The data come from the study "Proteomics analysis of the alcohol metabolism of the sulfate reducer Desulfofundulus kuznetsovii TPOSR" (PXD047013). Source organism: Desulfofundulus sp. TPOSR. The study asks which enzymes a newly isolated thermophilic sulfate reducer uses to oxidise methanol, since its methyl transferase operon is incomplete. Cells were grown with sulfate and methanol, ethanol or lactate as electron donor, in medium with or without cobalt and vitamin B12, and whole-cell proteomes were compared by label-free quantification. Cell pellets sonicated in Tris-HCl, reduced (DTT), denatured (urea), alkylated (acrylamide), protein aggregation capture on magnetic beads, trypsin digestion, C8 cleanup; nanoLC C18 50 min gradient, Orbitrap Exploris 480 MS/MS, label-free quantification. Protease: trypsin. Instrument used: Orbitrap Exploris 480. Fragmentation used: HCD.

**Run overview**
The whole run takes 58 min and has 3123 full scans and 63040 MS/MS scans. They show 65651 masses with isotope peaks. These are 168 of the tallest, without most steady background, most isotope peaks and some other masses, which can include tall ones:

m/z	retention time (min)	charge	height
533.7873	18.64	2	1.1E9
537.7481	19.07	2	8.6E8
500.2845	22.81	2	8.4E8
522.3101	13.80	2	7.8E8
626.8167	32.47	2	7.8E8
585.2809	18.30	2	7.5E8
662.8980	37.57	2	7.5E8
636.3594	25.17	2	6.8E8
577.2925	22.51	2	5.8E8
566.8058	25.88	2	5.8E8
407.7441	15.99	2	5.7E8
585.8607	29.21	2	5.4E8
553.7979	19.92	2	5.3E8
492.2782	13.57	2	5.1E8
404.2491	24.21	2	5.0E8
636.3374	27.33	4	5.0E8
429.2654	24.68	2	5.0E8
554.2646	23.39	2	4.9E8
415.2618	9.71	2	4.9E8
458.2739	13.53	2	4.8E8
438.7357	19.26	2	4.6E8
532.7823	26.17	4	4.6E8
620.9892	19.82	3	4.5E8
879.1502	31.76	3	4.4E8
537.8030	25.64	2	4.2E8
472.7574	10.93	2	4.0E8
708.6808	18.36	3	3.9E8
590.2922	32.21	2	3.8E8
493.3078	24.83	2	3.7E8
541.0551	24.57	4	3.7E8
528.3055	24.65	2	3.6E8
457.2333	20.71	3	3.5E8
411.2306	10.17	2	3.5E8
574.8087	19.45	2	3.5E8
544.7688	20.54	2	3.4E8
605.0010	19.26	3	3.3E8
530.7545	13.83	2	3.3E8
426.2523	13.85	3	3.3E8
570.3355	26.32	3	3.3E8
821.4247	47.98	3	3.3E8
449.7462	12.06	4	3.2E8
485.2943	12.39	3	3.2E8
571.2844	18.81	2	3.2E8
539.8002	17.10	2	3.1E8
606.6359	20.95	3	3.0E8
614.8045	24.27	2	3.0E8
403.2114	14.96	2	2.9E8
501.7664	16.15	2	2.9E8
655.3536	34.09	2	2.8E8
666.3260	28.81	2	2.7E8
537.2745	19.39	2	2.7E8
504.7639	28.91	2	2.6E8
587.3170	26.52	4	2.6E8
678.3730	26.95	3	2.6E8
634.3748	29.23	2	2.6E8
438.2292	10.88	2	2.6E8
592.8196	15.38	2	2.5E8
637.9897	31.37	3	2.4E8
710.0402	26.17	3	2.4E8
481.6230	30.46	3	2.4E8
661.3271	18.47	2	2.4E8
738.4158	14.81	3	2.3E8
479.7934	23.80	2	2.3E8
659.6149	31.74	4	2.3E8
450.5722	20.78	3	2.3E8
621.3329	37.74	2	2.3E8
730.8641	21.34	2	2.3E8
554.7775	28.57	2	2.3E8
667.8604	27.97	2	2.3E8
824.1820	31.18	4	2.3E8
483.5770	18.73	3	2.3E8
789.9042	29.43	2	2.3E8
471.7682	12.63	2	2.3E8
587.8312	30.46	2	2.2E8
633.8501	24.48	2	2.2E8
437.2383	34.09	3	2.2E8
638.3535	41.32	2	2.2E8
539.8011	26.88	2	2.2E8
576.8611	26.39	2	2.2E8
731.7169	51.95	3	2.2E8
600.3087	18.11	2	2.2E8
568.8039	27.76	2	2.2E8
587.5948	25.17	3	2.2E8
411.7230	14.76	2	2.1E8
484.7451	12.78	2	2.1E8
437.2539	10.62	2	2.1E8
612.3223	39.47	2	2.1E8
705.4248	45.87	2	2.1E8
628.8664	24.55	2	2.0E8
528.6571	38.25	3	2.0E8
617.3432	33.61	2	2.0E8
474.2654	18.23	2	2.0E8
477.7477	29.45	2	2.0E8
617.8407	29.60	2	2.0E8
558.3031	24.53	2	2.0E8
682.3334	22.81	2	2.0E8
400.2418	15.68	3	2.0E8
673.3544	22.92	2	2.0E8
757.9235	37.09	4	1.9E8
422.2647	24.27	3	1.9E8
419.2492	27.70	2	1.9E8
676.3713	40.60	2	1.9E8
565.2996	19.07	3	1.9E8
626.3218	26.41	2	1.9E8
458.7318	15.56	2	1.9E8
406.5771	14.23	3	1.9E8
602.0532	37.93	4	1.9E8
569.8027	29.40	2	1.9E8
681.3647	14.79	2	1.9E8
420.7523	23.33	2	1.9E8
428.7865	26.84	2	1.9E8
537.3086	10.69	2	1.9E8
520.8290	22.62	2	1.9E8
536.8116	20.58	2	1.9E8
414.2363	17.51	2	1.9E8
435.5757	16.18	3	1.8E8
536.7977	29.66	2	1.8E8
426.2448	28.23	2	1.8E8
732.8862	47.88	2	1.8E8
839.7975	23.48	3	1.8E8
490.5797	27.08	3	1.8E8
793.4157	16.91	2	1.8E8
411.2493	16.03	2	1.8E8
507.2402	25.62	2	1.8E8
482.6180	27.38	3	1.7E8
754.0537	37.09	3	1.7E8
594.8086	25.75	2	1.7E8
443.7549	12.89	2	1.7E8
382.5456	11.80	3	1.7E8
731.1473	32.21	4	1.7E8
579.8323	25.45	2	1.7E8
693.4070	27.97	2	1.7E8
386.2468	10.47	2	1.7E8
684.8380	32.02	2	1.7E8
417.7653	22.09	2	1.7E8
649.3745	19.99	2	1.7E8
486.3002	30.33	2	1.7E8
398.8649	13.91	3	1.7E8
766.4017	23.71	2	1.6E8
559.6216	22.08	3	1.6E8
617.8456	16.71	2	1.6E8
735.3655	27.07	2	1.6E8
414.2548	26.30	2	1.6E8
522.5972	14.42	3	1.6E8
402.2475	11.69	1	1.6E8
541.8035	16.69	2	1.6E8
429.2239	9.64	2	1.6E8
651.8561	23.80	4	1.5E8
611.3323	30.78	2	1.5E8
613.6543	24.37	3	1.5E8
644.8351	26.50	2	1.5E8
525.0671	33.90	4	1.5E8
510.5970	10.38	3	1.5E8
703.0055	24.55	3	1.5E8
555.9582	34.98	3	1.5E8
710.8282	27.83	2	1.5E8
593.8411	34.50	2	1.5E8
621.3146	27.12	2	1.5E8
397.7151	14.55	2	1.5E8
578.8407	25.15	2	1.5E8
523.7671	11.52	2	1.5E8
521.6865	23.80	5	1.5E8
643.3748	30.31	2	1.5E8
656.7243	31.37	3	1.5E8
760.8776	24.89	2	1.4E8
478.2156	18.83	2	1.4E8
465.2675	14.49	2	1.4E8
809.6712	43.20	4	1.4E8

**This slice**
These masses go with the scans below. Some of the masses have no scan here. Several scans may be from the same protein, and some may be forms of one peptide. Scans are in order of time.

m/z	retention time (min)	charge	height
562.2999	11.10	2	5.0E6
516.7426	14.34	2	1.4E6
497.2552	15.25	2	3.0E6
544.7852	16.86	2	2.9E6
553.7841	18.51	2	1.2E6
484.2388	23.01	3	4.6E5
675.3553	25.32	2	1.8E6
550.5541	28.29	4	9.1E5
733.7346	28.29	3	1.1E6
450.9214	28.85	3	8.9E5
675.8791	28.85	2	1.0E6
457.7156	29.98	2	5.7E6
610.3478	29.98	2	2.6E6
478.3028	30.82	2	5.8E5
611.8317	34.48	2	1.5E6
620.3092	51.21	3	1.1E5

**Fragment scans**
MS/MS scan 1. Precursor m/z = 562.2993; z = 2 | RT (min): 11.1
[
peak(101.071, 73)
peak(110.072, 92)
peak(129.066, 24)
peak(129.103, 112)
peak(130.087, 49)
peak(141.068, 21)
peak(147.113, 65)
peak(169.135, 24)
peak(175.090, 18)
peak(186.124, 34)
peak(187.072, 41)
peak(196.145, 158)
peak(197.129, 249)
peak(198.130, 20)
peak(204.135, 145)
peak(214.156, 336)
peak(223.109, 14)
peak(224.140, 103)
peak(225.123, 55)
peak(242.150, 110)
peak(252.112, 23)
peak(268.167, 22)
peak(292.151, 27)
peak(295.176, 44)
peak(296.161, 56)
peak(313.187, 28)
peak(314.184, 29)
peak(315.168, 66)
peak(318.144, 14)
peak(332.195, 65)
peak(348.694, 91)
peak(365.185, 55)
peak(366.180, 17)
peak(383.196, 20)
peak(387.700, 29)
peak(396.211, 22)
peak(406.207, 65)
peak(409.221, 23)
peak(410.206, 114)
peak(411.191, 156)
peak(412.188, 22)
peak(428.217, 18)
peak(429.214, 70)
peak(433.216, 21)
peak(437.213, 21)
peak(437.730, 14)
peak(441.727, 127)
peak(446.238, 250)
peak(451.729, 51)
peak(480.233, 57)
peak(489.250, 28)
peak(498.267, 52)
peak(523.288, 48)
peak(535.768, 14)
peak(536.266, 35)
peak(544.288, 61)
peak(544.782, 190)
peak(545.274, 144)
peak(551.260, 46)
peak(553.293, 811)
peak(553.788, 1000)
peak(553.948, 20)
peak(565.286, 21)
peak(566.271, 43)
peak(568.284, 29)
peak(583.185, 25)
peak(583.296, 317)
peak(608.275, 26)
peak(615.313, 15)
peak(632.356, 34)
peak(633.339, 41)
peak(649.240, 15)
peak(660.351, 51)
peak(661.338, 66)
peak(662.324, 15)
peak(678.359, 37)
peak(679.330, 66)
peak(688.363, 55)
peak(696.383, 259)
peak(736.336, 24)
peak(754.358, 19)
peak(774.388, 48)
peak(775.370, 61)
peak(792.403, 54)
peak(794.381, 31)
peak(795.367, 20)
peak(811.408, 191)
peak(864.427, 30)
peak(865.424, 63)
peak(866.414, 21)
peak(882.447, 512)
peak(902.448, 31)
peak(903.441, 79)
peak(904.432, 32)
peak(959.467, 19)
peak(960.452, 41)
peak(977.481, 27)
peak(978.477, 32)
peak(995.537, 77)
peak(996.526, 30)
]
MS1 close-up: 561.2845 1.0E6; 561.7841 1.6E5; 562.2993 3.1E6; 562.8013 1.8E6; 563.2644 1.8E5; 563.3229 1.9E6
Plausible peptides:
#1 QLADLHNQGK (0.99)
Peak identities:
mz,ion
147.113,y1 +K
204.135,y2 +G
332.195,y3 +Q
446.238,y4 +N
583.296,y5 +H
292.151,y5^2
696.383,y6 +L
348.694,y6^2
811.408,y7 +D
406.207,y7^2
882.447,y8 +A
441.727,y8^2
995.537,y9 +L
498.267,y9^2
242.150,b2 +QL
313.187,b3 +A
428.217,b4 +D
678.359,b6 +LH
792.403,b7 +N
977.481,b9 +QG
489.250,b9^2
129.103,y1-H2O
130.087,y1-NH3
186.124,y2-H2O
314.184,y3-H2O
315.168,y3-NH3
429.214,y4-NH3
566.271,y5-NH3
794.381,y7-NH3
864.427,y8-H2O
865.424,y8-NH3
433.216,y8-NH3^2
224.140,b2-H2O
225.123,b2-NH3
295.176,b3-H2O
296.161,b3-NH3
410.206,b4-H2O
411.191,b4-NH3
523.288,b5-H2O
660.351,b6-H2O
661.338,b6-NH3
774.388,b7-H2O
775.370,b7-NH3
387.700,b7-H2O^2
902.448,b8-H2O
903.441,b8-NH3
451.729,b8-H2O^2
959.467,b9-H2O
960.452,b9-NH3
480.233,b9-H2O^2
101.071,a1
214.156,a2
553.293,precursor-H2O^2
553.788,precursor-NH3^2
187.072,int(AD)
252.112,int(HN)
366.180,int(DLH)
437.213,int(ADLH)
110.072,imm(H)
978.477,b9 M+1

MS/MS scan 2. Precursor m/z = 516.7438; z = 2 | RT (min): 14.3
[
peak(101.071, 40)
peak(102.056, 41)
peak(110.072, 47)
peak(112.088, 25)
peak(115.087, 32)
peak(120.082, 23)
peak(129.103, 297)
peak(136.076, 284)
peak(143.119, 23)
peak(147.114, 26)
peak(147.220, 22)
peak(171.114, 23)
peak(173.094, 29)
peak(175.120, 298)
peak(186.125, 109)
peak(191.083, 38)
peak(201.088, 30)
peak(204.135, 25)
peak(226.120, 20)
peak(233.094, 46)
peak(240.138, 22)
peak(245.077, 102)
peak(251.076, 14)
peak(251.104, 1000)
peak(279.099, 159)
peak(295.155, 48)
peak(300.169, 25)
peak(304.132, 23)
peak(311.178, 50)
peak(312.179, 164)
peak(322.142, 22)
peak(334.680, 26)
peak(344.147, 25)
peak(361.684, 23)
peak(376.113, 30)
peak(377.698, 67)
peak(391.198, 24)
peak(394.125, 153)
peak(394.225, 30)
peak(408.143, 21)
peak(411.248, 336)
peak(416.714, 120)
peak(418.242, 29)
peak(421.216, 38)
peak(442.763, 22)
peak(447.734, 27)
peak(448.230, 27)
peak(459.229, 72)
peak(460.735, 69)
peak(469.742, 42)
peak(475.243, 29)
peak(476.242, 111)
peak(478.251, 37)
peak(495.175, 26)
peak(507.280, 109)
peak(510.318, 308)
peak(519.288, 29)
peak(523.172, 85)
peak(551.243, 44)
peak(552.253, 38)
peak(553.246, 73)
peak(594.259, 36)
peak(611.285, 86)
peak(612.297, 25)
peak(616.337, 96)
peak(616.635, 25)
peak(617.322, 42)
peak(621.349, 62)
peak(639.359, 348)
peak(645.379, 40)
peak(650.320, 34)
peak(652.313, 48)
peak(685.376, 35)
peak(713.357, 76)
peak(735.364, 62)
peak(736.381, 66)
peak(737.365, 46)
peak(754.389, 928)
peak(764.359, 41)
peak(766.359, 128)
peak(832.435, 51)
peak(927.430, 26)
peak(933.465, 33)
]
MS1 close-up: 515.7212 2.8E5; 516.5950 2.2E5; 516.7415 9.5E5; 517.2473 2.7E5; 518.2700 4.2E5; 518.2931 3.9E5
Plausible peptides:
#1 DYDEVVHR (0.99)
Peak identities:
mz,ion
175.120,y1 +R
312.179,y2 +H
411.248,y3 +V
510.318,y4 +V
639.359,y5 +E
754.389,y6 +D
377.698,y6^2
459.229,y7^2 +Y
279.099,b2 +DY
394.125,b3 +D
523.172,b4 +E
295.155,y2-NH3
394.225,y3-NH3
621.349,y5-H2O
311.178,y5-H2O^2
736.381,y6-H2O
737.365,y6-NH3
376.113,b3-H2O
251.104,a2
495.175,a4
245.077,int(DE)
344.147,int(DEV)
408.143,int(YDE)
102.056,imm(E)
110.072,imm(H)
112.088,imm(R-NH3)
136.076,imm(Y)

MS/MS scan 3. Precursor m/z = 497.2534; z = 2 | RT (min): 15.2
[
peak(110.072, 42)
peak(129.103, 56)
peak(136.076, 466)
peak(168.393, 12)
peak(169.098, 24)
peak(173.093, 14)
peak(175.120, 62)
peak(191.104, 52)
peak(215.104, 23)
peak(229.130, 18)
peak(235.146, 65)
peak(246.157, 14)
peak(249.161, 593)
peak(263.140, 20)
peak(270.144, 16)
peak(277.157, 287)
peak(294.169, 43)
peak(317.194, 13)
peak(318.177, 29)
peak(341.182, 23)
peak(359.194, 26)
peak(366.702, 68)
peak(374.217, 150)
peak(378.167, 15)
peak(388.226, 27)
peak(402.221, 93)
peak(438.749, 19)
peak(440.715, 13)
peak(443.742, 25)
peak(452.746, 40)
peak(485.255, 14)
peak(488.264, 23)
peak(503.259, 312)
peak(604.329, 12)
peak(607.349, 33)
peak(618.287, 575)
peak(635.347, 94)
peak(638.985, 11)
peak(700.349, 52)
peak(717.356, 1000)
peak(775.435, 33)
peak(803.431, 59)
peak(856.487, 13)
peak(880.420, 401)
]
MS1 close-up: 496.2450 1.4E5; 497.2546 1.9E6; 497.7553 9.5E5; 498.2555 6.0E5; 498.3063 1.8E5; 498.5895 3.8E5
Plausible peptides:
#1 IYVDEGAAR (0.75)
#2 LYVDEGAAR (0.15)
These differ only by I and L, which have the same mass.
Peak identities, taking the likeliest candidate:
mz,ion
175.120,y1 +R
246.157,y2 +A
317.194,y3 +A
374.217,y4 +G
503.259,y5 +E
618.287,y6 +D
717.356,y7 +V
880.420,y8 +Y
440.715,y8^2
277.157,b2 +IY
229.130,y2-NH3
485.255,y5-H2O
249.161,a2
215.104,int(VD)
235.146,int(YV-CO)
263.140,int(YV)
378.167,int(YVD)
136.076,imm(Y)

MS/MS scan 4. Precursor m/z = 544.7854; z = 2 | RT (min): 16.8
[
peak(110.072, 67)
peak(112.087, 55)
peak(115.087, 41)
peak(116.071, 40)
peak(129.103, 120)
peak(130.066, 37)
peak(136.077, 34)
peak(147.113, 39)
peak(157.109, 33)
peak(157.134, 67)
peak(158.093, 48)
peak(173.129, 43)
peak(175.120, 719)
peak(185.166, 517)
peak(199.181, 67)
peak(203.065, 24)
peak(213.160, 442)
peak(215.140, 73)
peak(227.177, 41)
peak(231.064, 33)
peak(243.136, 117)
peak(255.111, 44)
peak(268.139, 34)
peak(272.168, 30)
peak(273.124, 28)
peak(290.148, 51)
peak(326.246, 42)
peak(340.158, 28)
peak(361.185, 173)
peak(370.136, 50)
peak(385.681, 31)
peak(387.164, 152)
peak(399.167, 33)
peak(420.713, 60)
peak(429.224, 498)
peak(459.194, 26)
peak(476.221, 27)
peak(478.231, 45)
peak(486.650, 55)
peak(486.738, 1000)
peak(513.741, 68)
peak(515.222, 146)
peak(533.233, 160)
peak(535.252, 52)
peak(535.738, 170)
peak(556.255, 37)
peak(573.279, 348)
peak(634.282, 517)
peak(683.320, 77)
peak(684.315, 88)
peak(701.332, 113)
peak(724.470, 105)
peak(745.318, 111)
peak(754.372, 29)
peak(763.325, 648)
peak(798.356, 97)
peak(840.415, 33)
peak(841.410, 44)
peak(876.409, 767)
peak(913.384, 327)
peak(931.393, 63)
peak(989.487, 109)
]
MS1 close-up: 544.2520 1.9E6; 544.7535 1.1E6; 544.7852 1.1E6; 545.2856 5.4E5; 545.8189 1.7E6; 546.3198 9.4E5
Plausible peptides:
#1 VLIETGDGER (0.99)
Peak identities:
mz,ion
175.120,y1 +R
361.185,y3 +GE
533.233,y5 +GD
634.282,y6 +T
763.325,y7 +E
876.409,y8 +I
989.487,y9 +L
213.160,b2 +VL
326.246,b3 +I
157.109,y1-H2O
158.093,y1-NH3
515.222,y5-H2O
745.318,y7-H2O
486.738,y9-NH3^2
185.166,a2
199.181,int(LI-CO)
215.140,int(IE-CO)
227.177,int(LI)
243.136,int(IE)
112.087,imm(R-NH3)

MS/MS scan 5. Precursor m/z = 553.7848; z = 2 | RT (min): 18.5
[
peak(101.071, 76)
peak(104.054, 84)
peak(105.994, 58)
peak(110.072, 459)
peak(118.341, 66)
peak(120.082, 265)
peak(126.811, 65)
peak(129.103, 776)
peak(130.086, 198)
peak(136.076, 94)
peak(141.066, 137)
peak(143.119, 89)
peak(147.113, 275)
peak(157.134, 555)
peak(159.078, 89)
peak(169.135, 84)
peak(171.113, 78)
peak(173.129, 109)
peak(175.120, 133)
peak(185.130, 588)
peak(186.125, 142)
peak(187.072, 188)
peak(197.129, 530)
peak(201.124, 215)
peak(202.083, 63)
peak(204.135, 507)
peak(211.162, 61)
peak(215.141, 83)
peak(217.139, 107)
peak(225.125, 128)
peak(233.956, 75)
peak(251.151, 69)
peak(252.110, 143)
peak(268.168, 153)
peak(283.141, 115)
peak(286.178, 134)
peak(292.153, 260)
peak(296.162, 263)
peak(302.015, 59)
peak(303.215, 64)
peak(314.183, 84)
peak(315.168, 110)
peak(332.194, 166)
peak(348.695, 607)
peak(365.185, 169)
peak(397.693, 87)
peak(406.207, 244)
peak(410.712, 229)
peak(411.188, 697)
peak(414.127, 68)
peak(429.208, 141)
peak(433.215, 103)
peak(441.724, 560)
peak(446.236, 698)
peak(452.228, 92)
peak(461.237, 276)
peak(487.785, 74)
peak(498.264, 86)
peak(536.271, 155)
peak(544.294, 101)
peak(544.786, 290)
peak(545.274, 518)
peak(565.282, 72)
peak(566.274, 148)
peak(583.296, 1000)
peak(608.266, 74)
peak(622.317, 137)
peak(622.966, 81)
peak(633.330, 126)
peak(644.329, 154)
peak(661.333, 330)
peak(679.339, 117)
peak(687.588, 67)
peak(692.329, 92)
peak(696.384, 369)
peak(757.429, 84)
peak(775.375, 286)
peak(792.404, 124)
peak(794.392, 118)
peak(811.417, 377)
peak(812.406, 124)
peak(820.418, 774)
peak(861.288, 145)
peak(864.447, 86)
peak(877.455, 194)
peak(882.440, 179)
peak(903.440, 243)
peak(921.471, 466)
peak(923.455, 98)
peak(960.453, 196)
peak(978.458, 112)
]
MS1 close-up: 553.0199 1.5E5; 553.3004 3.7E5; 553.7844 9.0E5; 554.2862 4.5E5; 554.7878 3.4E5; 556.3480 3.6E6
Compared with scan 1, this peptide measures about 17.03 Da lighter. Recurring here: that scan's y5^2, y6, y6^2, y7, y7^2, y8, y8^2 and y9^2. Moved by the same mass: that scan's b2 to 225.125, b3 to 296.162, b4 to 411.188, b6 to 661.333, b7 to 775.375.
Plausible peptides:
#1 [-17.0265]-QLADLHNQGK (0.99)
Peak identities:
mz,ion
147.113,y1 +K
204.135,y2 +G
332.194,y3 +Q
446.236,y4 +N
583.296,y5 +H
292.153,y5^2
696.384,y6 +L
348.695,y6^2
811.417,y7 +D
406.207,y7^2
882.440,y8 +A
441.724,y8^2
498.264,y9^2 +L
225.125,b2 +[-17.0265]-QL
296.162,b3 +A
411.188,b4 +D
661.333,b6 +LH
775.375,b7 +N
903.440,b8 +Q
452.228,b8^2
960.453,b9 +G
129.103,y1-H2O
130.086,y1-NH3
186.125,y2-H2O
314.183,y3-H2O
315.168,y3-NH3
429.208,y4-NH3
566.274,y5-NH3
794.392,y7-NH3
397.693,y7-NH3^2
864.447,y8-H2O
433.215,y8-NH3^2
197.129,a2
268.168,a3
544.786,precursor-H2O^2
545.274,precursor-NH3^2
157.134,int(LA-CO)
159.078,int(AD-CO)
185.130,int(LA)
187.072,int(AD)
251.151,int(LH)
252.110,int(HN)
101.071,imm(Q)
110.072,imm(H)

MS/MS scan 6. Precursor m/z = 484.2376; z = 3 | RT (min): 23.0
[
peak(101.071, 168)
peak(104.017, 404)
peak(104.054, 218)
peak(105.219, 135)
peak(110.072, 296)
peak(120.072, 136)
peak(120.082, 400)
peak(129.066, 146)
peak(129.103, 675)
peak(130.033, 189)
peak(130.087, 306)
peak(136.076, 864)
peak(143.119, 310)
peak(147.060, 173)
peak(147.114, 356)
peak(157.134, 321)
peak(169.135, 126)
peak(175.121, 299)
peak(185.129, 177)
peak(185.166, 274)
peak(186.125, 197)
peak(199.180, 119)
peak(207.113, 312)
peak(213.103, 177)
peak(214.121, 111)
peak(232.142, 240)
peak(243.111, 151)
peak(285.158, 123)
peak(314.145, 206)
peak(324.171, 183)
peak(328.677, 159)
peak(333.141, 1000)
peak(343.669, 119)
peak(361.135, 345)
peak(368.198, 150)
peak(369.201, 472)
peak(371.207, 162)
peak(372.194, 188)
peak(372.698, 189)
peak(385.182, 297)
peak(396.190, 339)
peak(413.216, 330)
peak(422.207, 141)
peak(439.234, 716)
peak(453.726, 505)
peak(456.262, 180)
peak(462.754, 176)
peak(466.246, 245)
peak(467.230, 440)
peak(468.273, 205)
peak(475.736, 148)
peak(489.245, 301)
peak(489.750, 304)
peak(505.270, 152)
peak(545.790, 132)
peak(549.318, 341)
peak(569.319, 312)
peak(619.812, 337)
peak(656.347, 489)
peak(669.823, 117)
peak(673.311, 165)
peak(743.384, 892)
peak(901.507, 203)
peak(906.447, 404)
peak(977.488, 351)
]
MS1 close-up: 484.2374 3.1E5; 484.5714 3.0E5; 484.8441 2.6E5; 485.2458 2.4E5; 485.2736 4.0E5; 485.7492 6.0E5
Plausible peptides:
#1 C[+71.0371]WIAYSSTVHGR (0.99)
Peak identities:
mz,ion
175.121,y1 +R
232.142,y2 +G
369.201,y3 +H
468.273,y4 +V
569.319,y5 +T
285.158,y5^2
656.347,y6 +S
328.677,y6^2
743.384,y7 +S
372.194,y7^2
906.447,y8 +Y
453.726,y8^2
977.488,y9 +A
489.245,y9^2
545.790,y10^2 +I
361.135,b2 +C[+71.0371]W
147.060,a1
333.141,a2
157.134,int(IA-CO)
185.129,int(IA)
371.207,int(WIA)
110.072,imm(H)
136.076,imm(Y)
489.750,y9^2 M+1

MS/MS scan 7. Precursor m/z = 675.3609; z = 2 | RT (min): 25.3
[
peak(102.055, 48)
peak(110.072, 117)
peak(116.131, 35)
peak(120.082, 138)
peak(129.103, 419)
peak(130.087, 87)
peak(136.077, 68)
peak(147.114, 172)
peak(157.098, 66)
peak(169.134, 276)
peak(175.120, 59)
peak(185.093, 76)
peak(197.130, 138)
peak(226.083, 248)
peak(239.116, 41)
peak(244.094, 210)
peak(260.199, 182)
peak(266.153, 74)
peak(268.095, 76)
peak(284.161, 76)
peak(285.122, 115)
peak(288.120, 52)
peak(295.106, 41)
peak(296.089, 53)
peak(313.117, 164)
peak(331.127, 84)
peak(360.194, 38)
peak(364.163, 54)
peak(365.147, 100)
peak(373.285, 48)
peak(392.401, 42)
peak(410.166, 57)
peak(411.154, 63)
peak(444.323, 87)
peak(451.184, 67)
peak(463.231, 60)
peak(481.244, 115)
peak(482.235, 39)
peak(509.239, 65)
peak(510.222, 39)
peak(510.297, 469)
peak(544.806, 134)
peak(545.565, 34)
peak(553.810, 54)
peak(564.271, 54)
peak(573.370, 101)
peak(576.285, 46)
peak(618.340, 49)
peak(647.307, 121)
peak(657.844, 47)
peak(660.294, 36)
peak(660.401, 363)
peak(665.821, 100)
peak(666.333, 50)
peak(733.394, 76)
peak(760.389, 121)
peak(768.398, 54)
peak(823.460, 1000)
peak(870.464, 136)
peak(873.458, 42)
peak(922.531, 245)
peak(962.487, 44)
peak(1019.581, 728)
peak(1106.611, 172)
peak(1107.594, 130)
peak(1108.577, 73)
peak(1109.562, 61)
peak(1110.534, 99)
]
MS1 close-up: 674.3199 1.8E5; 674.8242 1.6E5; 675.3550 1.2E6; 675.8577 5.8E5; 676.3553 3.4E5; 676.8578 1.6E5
Plausible peptides:
#1 ENSPVYSEAIIK (0.90)
Peak identities:
mz,ion
147.114,y1 +K
260.199,y2 +I
373.285,y3 +I
444.323,y4 +A
573.370,y5 +E
660.401,y6 +S
823.460,y7 +Y
922.531,y8 +V
1019.581,y9 +P
510.297,y9^2
1106.611,y10 +S
553.810,y10^2
244.094,b2 +EN
331.127,b3 +S
129.103,y1-H2O
130.087,y1-NH3
544.806,y10-H2O^2
226.083,b2-H2O
313.117,b3-H2O
410.166,b4-H2O
411.154,b4-NH3
509.239,b5-H2O
510.222,b5-NH3
102.055,a1
157.098,int(SP-CO)
169.134,int(PV-CO)
185.093,int(SP)
197.130,int(PV)
266.153,int(SPV-H2O)
284.161,int(SPV)
288.120,int(SEA)
360.194,int(PVY)
451.184,int(YSEA)
647.307,int(PVYSEA)
136.077,imm(Y)

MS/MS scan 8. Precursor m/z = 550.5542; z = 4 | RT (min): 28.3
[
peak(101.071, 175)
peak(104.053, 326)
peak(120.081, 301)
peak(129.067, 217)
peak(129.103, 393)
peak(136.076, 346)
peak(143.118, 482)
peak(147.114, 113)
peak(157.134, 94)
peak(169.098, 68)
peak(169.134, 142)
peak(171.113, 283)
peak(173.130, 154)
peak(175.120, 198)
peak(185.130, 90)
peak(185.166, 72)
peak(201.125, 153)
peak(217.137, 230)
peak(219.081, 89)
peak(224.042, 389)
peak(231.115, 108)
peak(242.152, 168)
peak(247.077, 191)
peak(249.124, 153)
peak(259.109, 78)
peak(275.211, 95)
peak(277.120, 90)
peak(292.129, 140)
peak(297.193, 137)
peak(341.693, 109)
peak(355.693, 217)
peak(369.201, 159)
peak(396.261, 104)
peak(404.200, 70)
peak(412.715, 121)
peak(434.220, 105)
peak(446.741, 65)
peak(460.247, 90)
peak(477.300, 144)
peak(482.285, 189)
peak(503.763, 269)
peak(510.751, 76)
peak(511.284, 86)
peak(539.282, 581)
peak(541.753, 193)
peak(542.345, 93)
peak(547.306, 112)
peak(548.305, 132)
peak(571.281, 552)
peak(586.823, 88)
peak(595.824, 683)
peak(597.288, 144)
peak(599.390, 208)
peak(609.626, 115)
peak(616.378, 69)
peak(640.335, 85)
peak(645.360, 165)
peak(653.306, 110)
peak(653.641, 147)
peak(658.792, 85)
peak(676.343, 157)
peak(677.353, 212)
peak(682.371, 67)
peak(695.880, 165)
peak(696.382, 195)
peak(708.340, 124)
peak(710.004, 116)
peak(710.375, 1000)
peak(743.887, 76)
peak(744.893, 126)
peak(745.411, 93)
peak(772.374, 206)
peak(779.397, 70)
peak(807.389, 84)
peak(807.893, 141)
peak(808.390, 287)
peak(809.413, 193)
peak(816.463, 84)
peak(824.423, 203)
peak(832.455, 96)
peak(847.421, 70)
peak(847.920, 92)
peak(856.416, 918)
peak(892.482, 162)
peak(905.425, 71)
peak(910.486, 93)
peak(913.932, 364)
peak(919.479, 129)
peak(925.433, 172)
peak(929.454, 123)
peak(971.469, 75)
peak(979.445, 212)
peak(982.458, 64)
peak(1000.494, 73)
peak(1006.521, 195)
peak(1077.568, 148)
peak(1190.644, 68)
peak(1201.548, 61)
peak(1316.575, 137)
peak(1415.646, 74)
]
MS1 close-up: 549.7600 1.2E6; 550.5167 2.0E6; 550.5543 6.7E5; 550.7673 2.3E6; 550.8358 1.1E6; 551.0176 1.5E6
Plausible peptides:
#1 IAM[+15.9949]HAGIVTVLASSSEKDVVR (0.99)
Peak identities:
mz,ion
175.120,y1 +R
616.378,y5
832.455,y7 +SE
919.479,y8 +S
460.247,y8^2
1006.521,y9 +S
503.763,y9^2
1077.568,y10 +A
539.282,y10^2
1190.644,y11 +L
595.824,y11^2
645.360,y12^2 +V
695.880,y13^2 +T
185.130,b2 +IA
597.288,b6
710.375,b7 +I
355.693,b7^2
910.486,b9 +VT
586.823,y11-H2O^2
892.482,b9-H2O
446.741,b9-H2O^2
157.134,a2
682.371,a7
242.152,int(AGI)
104.053,imm(M)
696.382,y13^2 M+1

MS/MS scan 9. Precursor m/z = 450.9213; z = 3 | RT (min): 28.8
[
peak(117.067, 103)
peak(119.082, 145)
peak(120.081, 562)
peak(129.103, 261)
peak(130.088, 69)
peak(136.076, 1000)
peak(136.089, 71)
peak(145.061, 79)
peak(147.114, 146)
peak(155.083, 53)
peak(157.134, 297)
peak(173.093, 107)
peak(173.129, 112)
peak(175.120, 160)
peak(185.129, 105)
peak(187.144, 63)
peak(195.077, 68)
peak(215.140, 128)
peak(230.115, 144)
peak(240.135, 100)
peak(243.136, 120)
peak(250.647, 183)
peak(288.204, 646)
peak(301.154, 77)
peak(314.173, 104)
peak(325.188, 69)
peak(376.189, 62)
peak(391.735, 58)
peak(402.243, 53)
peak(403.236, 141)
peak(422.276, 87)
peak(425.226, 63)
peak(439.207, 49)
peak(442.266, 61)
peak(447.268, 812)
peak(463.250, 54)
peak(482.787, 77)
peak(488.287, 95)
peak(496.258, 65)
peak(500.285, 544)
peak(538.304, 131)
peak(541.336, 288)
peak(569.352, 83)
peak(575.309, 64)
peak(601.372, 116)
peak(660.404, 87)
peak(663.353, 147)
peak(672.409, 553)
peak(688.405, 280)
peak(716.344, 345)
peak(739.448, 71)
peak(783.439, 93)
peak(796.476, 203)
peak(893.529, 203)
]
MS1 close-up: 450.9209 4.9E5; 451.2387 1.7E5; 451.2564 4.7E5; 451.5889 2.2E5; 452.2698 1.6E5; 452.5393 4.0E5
Plausible peptides:
#1 KALEVFYPDIR (0.99)
Peak identities:
mz,ion
175.120,y1 +R
288.204,y2 +I
403.236,y3 +D
500.285,y4 +P
250.647,y4^2
663.353,y5 +Y
442.266,b4
541.336,b5 +V
688.405,b6 +F
157.134,int(AL-CO)
185.129,int(AL)
215.140,int(LE-CO)
243.136,int(LE)
314.173,int(ALE)
376.189,int(EVF)
120.081,imm(F)
136.076,imm(Y)

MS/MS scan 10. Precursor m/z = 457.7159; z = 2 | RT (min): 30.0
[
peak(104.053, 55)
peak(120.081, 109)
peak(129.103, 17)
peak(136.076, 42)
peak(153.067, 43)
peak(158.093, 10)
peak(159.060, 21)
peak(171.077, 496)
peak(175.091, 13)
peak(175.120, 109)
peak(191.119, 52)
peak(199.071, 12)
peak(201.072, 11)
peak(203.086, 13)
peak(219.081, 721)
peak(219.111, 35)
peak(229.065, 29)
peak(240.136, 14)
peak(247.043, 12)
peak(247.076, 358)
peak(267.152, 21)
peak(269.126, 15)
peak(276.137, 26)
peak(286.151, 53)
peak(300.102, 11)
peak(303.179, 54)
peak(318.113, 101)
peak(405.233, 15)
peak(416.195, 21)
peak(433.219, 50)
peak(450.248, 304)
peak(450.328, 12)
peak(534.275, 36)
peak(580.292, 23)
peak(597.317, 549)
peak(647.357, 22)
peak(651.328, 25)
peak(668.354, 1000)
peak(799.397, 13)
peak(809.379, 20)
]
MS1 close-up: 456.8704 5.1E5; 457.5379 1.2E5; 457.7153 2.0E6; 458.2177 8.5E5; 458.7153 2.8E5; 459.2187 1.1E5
Plausible peptides:
#1 DMAFFQR (0.99)
Peak identities:
mz,ion
175.120,y1 +R
303.179,y2 +Q
450.248,y3 +F
597.317,y4 +F
668.354,y5 +A
799.397,y6 +M
247.076,b2 +DM
318.113,b3 +A
158.093,y1-NH3
286.151,y2-NH3
433.219,y3-NH3
580.292,y4-NH3
651.328,y5-NH3
229.065,b2-H2O
300.102,b3-H2O
219.081,a2
175.091,int(MA-CO)
203.086,int(MA)
276.137,int(FQ)
104.053,imm(M)
120.081,imm(F)

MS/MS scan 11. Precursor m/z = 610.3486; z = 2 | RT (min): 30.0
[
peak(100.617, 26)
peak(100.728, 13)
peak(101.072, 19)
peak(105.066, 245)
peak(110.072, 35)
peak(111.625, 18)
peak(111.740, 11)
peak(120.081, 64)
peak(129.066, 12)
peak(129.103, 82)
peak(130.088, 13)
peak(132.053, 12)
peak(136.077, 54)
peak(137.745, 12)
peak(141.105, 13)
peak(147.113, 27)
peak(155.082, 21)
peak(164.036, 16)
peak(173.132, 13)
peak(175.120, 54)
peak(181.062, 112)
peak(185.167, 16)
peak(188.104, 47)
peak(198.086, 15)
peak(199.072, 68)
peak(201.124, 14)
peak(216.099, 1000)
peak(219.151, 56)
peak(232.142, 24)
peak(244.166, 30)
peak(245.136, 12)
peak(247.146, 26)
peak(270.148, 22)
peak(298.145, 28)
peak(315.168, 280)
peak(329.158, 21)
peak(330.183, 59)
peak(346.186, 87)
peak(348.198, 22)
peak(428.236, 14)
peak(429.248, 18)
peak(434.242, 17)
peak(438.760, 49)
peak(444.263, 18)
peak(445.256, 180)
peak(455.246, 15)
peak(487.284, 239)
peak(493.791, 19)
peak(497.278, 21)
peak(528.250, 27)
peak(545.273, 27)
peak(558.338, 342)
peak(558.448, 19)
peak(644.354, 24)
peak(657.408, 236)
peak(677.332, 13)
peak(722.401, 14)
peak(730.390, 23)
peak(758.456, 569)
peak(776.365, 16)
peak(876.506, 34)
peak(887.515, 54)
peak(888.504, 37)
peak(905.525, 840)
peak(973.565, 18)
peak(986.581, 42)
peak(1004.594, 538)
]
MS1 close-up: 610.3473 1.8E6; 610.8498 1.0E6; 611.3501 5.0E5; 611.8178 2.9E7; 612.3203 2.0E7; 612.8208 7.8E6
Plausible peptides:
#1 SQVFTVLVNGR (0.99)
Peak identities:
mz,ion
175.120,y1 +R
232.142,y2 +G
346.186,y3 +N
445.256,y4 +V
558.338,y5 +L
657.408,y6 +V
758.456,y7 +T
905.525,y8 +F
1004.594,y9 +V
216.099,b2 +SQ
315.168,b3 +V
329.158,y3-NH3
887.515,y8-H2O
888.504,y8-NH3
444.263,y8-H2O^2
986.581,y9-H2O
493.791,y9-H2O^2
198.086,b2-H2O
199.072,b2-NH3
298.145,b3-NH3
545.273,b5-H2O
188.104,a2
201.124,int(TV)
219.151,int(VF-CO)
247.146,int(VF)
101.072,imm(Q)
120.081,imm(F)

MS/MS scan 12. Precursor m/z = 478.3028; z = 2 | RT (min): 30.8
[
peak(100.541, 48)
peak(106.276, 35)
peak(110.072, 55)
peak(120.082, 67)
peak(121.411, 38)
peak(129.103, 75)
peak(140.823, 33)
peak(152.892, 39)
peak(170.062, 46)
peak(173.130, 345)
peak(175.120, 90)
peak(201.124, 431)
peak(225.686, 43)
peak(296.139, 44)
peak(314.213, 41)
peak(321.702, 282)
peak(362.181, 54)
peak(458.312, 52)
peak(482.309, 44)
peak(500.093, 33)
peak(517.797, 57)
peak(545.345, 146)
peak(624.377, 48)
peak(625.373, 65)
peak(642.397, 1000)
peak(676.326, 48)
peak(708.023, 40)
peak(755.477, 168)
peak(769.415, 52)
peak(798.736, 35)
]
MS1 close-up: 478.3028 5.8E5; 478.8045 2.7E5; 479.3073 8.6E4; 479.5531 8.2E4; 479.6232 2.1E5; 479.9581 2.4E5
Plausible peptides:
#1 SLLPSGIIR (0.99)
Peak identities:
mz,ion
175.120,y1 +R
458.312,y4 +GII
545.345,y5 +S
642.397,y6 +P
321.702,y6^2
755.477,y7 +L
201.124,b2 +SL
314.213,b3 +L
625.373,y6-NH3
173.130,a2

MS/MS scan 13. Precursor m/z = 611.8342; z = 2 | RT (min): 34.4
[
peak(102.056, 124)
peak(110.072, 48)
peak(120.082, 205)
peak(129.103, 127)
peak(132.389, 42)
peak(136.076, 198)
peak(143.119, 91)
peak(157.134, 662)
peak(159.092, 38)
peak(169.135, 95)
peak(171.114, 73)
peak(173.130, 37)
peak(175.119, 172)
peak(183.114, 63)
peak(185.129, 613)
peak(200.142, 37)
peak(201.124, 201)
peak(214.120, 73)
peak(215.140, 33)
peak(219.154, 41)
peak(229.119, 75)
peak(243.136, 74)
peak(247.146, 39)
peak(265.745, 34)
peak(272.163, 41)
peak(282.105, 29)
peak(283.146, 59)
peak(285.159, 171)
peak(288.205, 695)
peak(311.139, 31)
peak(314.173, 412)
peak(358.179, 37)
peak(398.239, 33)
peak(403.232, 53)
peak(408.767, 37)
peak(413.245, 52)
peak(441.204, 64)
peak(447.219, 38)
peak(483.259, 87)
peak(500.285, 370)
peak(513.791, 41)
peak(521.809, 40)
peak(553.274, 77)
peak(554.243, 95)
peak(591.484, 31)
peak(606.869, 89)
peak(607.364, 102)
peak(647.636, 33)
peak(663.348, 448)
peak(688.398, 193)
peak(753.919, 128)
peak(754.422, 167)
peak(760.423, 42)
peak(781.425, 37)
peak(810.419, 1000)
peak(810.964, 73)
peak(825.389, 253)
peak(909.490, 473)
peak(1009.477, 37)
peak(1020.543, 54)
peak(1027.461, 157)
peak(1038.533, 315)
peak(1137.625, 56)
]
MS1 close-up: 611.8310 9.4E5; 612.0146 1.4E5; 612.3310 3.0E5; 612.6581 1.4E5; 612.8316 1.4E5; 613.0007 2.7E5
Against scan 9, the neutral mass is about 128.09 Da lighter. Shared peaks include that scan's y1, y2, y3, y4 and y5. Moved by the same mass: scan 9's b4 to 314.173 (b3 here), b5 to 413.245 (b4 here).
Plausible peptides:
#1 ALEVFYPDIR (0.90)
Peak identities:
mz,ion
175.119,y1 +R
288.205,y2 +I
403.232,y3 +D
500.285,y4 +P
663.348,y5 +Y
810.419,y6 +F
909.490,y7 +V
1038.533,y8 +E
185.129,b2 +AL
314.173,b3 +E
413.245,b4 +V
483.259,y4-NH3
157.134,a2
201.124,int(EV-CO)
215.140,int(LE-CO)
229.119,int(EV)
243.136,int(LE)
247.146,int(VF)
283.146,int(FY-CO)
311.139,int(FY)
102.056,imm(E)
120.082,imm(F)
136.076,imm(Y)

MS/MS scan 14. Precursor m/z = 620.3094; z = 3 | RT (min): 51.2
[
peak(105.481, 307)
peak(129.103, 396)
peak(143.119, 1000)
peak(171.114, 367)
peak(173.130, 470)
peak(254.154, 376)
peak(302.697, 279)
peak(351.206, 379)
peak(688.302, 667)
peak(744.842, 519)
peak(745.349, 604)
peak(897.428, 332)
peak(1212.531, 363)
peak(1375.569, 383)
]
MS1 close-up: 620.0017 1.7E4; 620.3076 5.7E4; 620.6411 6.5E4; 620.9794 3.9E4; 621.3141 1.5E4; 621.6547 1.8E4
Plausible peptides:
#1 GLTVIYDAEHFFDGFK (0.90)
Peak identities:
mz,ion
351.206,y3 +GFK
897.428,y7
1212.531,y10 +DAE
1375.569,y11 +Y
688.302,y11^2
744.842,y12^2 +I
171.114,b2 +GL
129.103,y1-H2O
254.154,b3-H2O
143.119,a2
745.349,y12^2 M+1

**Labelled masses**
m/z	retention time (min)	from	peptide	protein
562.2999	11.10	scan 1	QLADLHNQGK	proB
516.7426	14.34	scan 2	DYDEVVHR	proB
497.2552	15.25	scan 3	IYVDEGAAR (I or L uncertain)	proB
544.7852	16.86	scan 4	VLIETGDGER	Citramalate synthase (A0A1M6E4K7)
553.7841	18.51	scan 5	[-17.0265]-QLADLHNQGK	proB
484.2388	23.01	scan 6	C[+71.0371]WIAYSSTVHGR	proB
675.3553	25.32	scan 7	ENSPVYSEAIIK	Citramalate synthase (A0A1M6E4K7)
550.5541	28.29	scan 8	IAM[+15.9949]HAGIVTVLASSSEKDVVR	proB
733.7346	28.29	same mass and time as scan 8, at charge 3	IAM[+15.9949]HAGIVTVLASSSEKDVVR	proB
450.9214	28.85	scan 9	KALEVFYPDIR	Citramalate synthase (A0A1M6E4K7)
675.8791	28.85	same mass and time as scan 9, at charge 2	KALEVFYPDIR	Citramalate synthase (A0A1M6E4K7)
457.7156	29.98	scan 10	DMAFFQR	Citramalate synthase (A0A1M6E4K7)
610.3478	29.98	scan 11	SQVFTVLVNGR	Sulfur carrier protein ThiS (Thiamine biosynthesis) (A0A1M6EA32)
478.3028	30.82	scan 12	SLLPSGIIR	proB
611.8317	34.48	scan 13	ALEVFYPDIR	Citramalate synthase (A0A1M6E4K7)
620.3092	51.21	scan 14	GLTVIYDAEHFFDGFK	Citramalate synthase (A0A1M6E4K7)

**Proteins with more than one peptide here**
- Scans 1, 2, 3, 5, 6, 8 and 12: 6 peptides of Glutamate 5-kinase (proB, A0A1M6FHX1, Desulfofundulus thermosubterraneus). These scans cover residues 40-49, 229-249, 272-292, 300-308 and 360-367 of its 374 residues.
- Scans 4, 7, 9, 10, 13 and 14: 6 peptides of Citramalate synthase (SAMN02745219_01096, A0A1M6E4K7, Desulfofundulus thermosubterraneus). These scans cover residues 53-59, 137-152, 408-419, 446-456 and 480-489 of its 522 residues.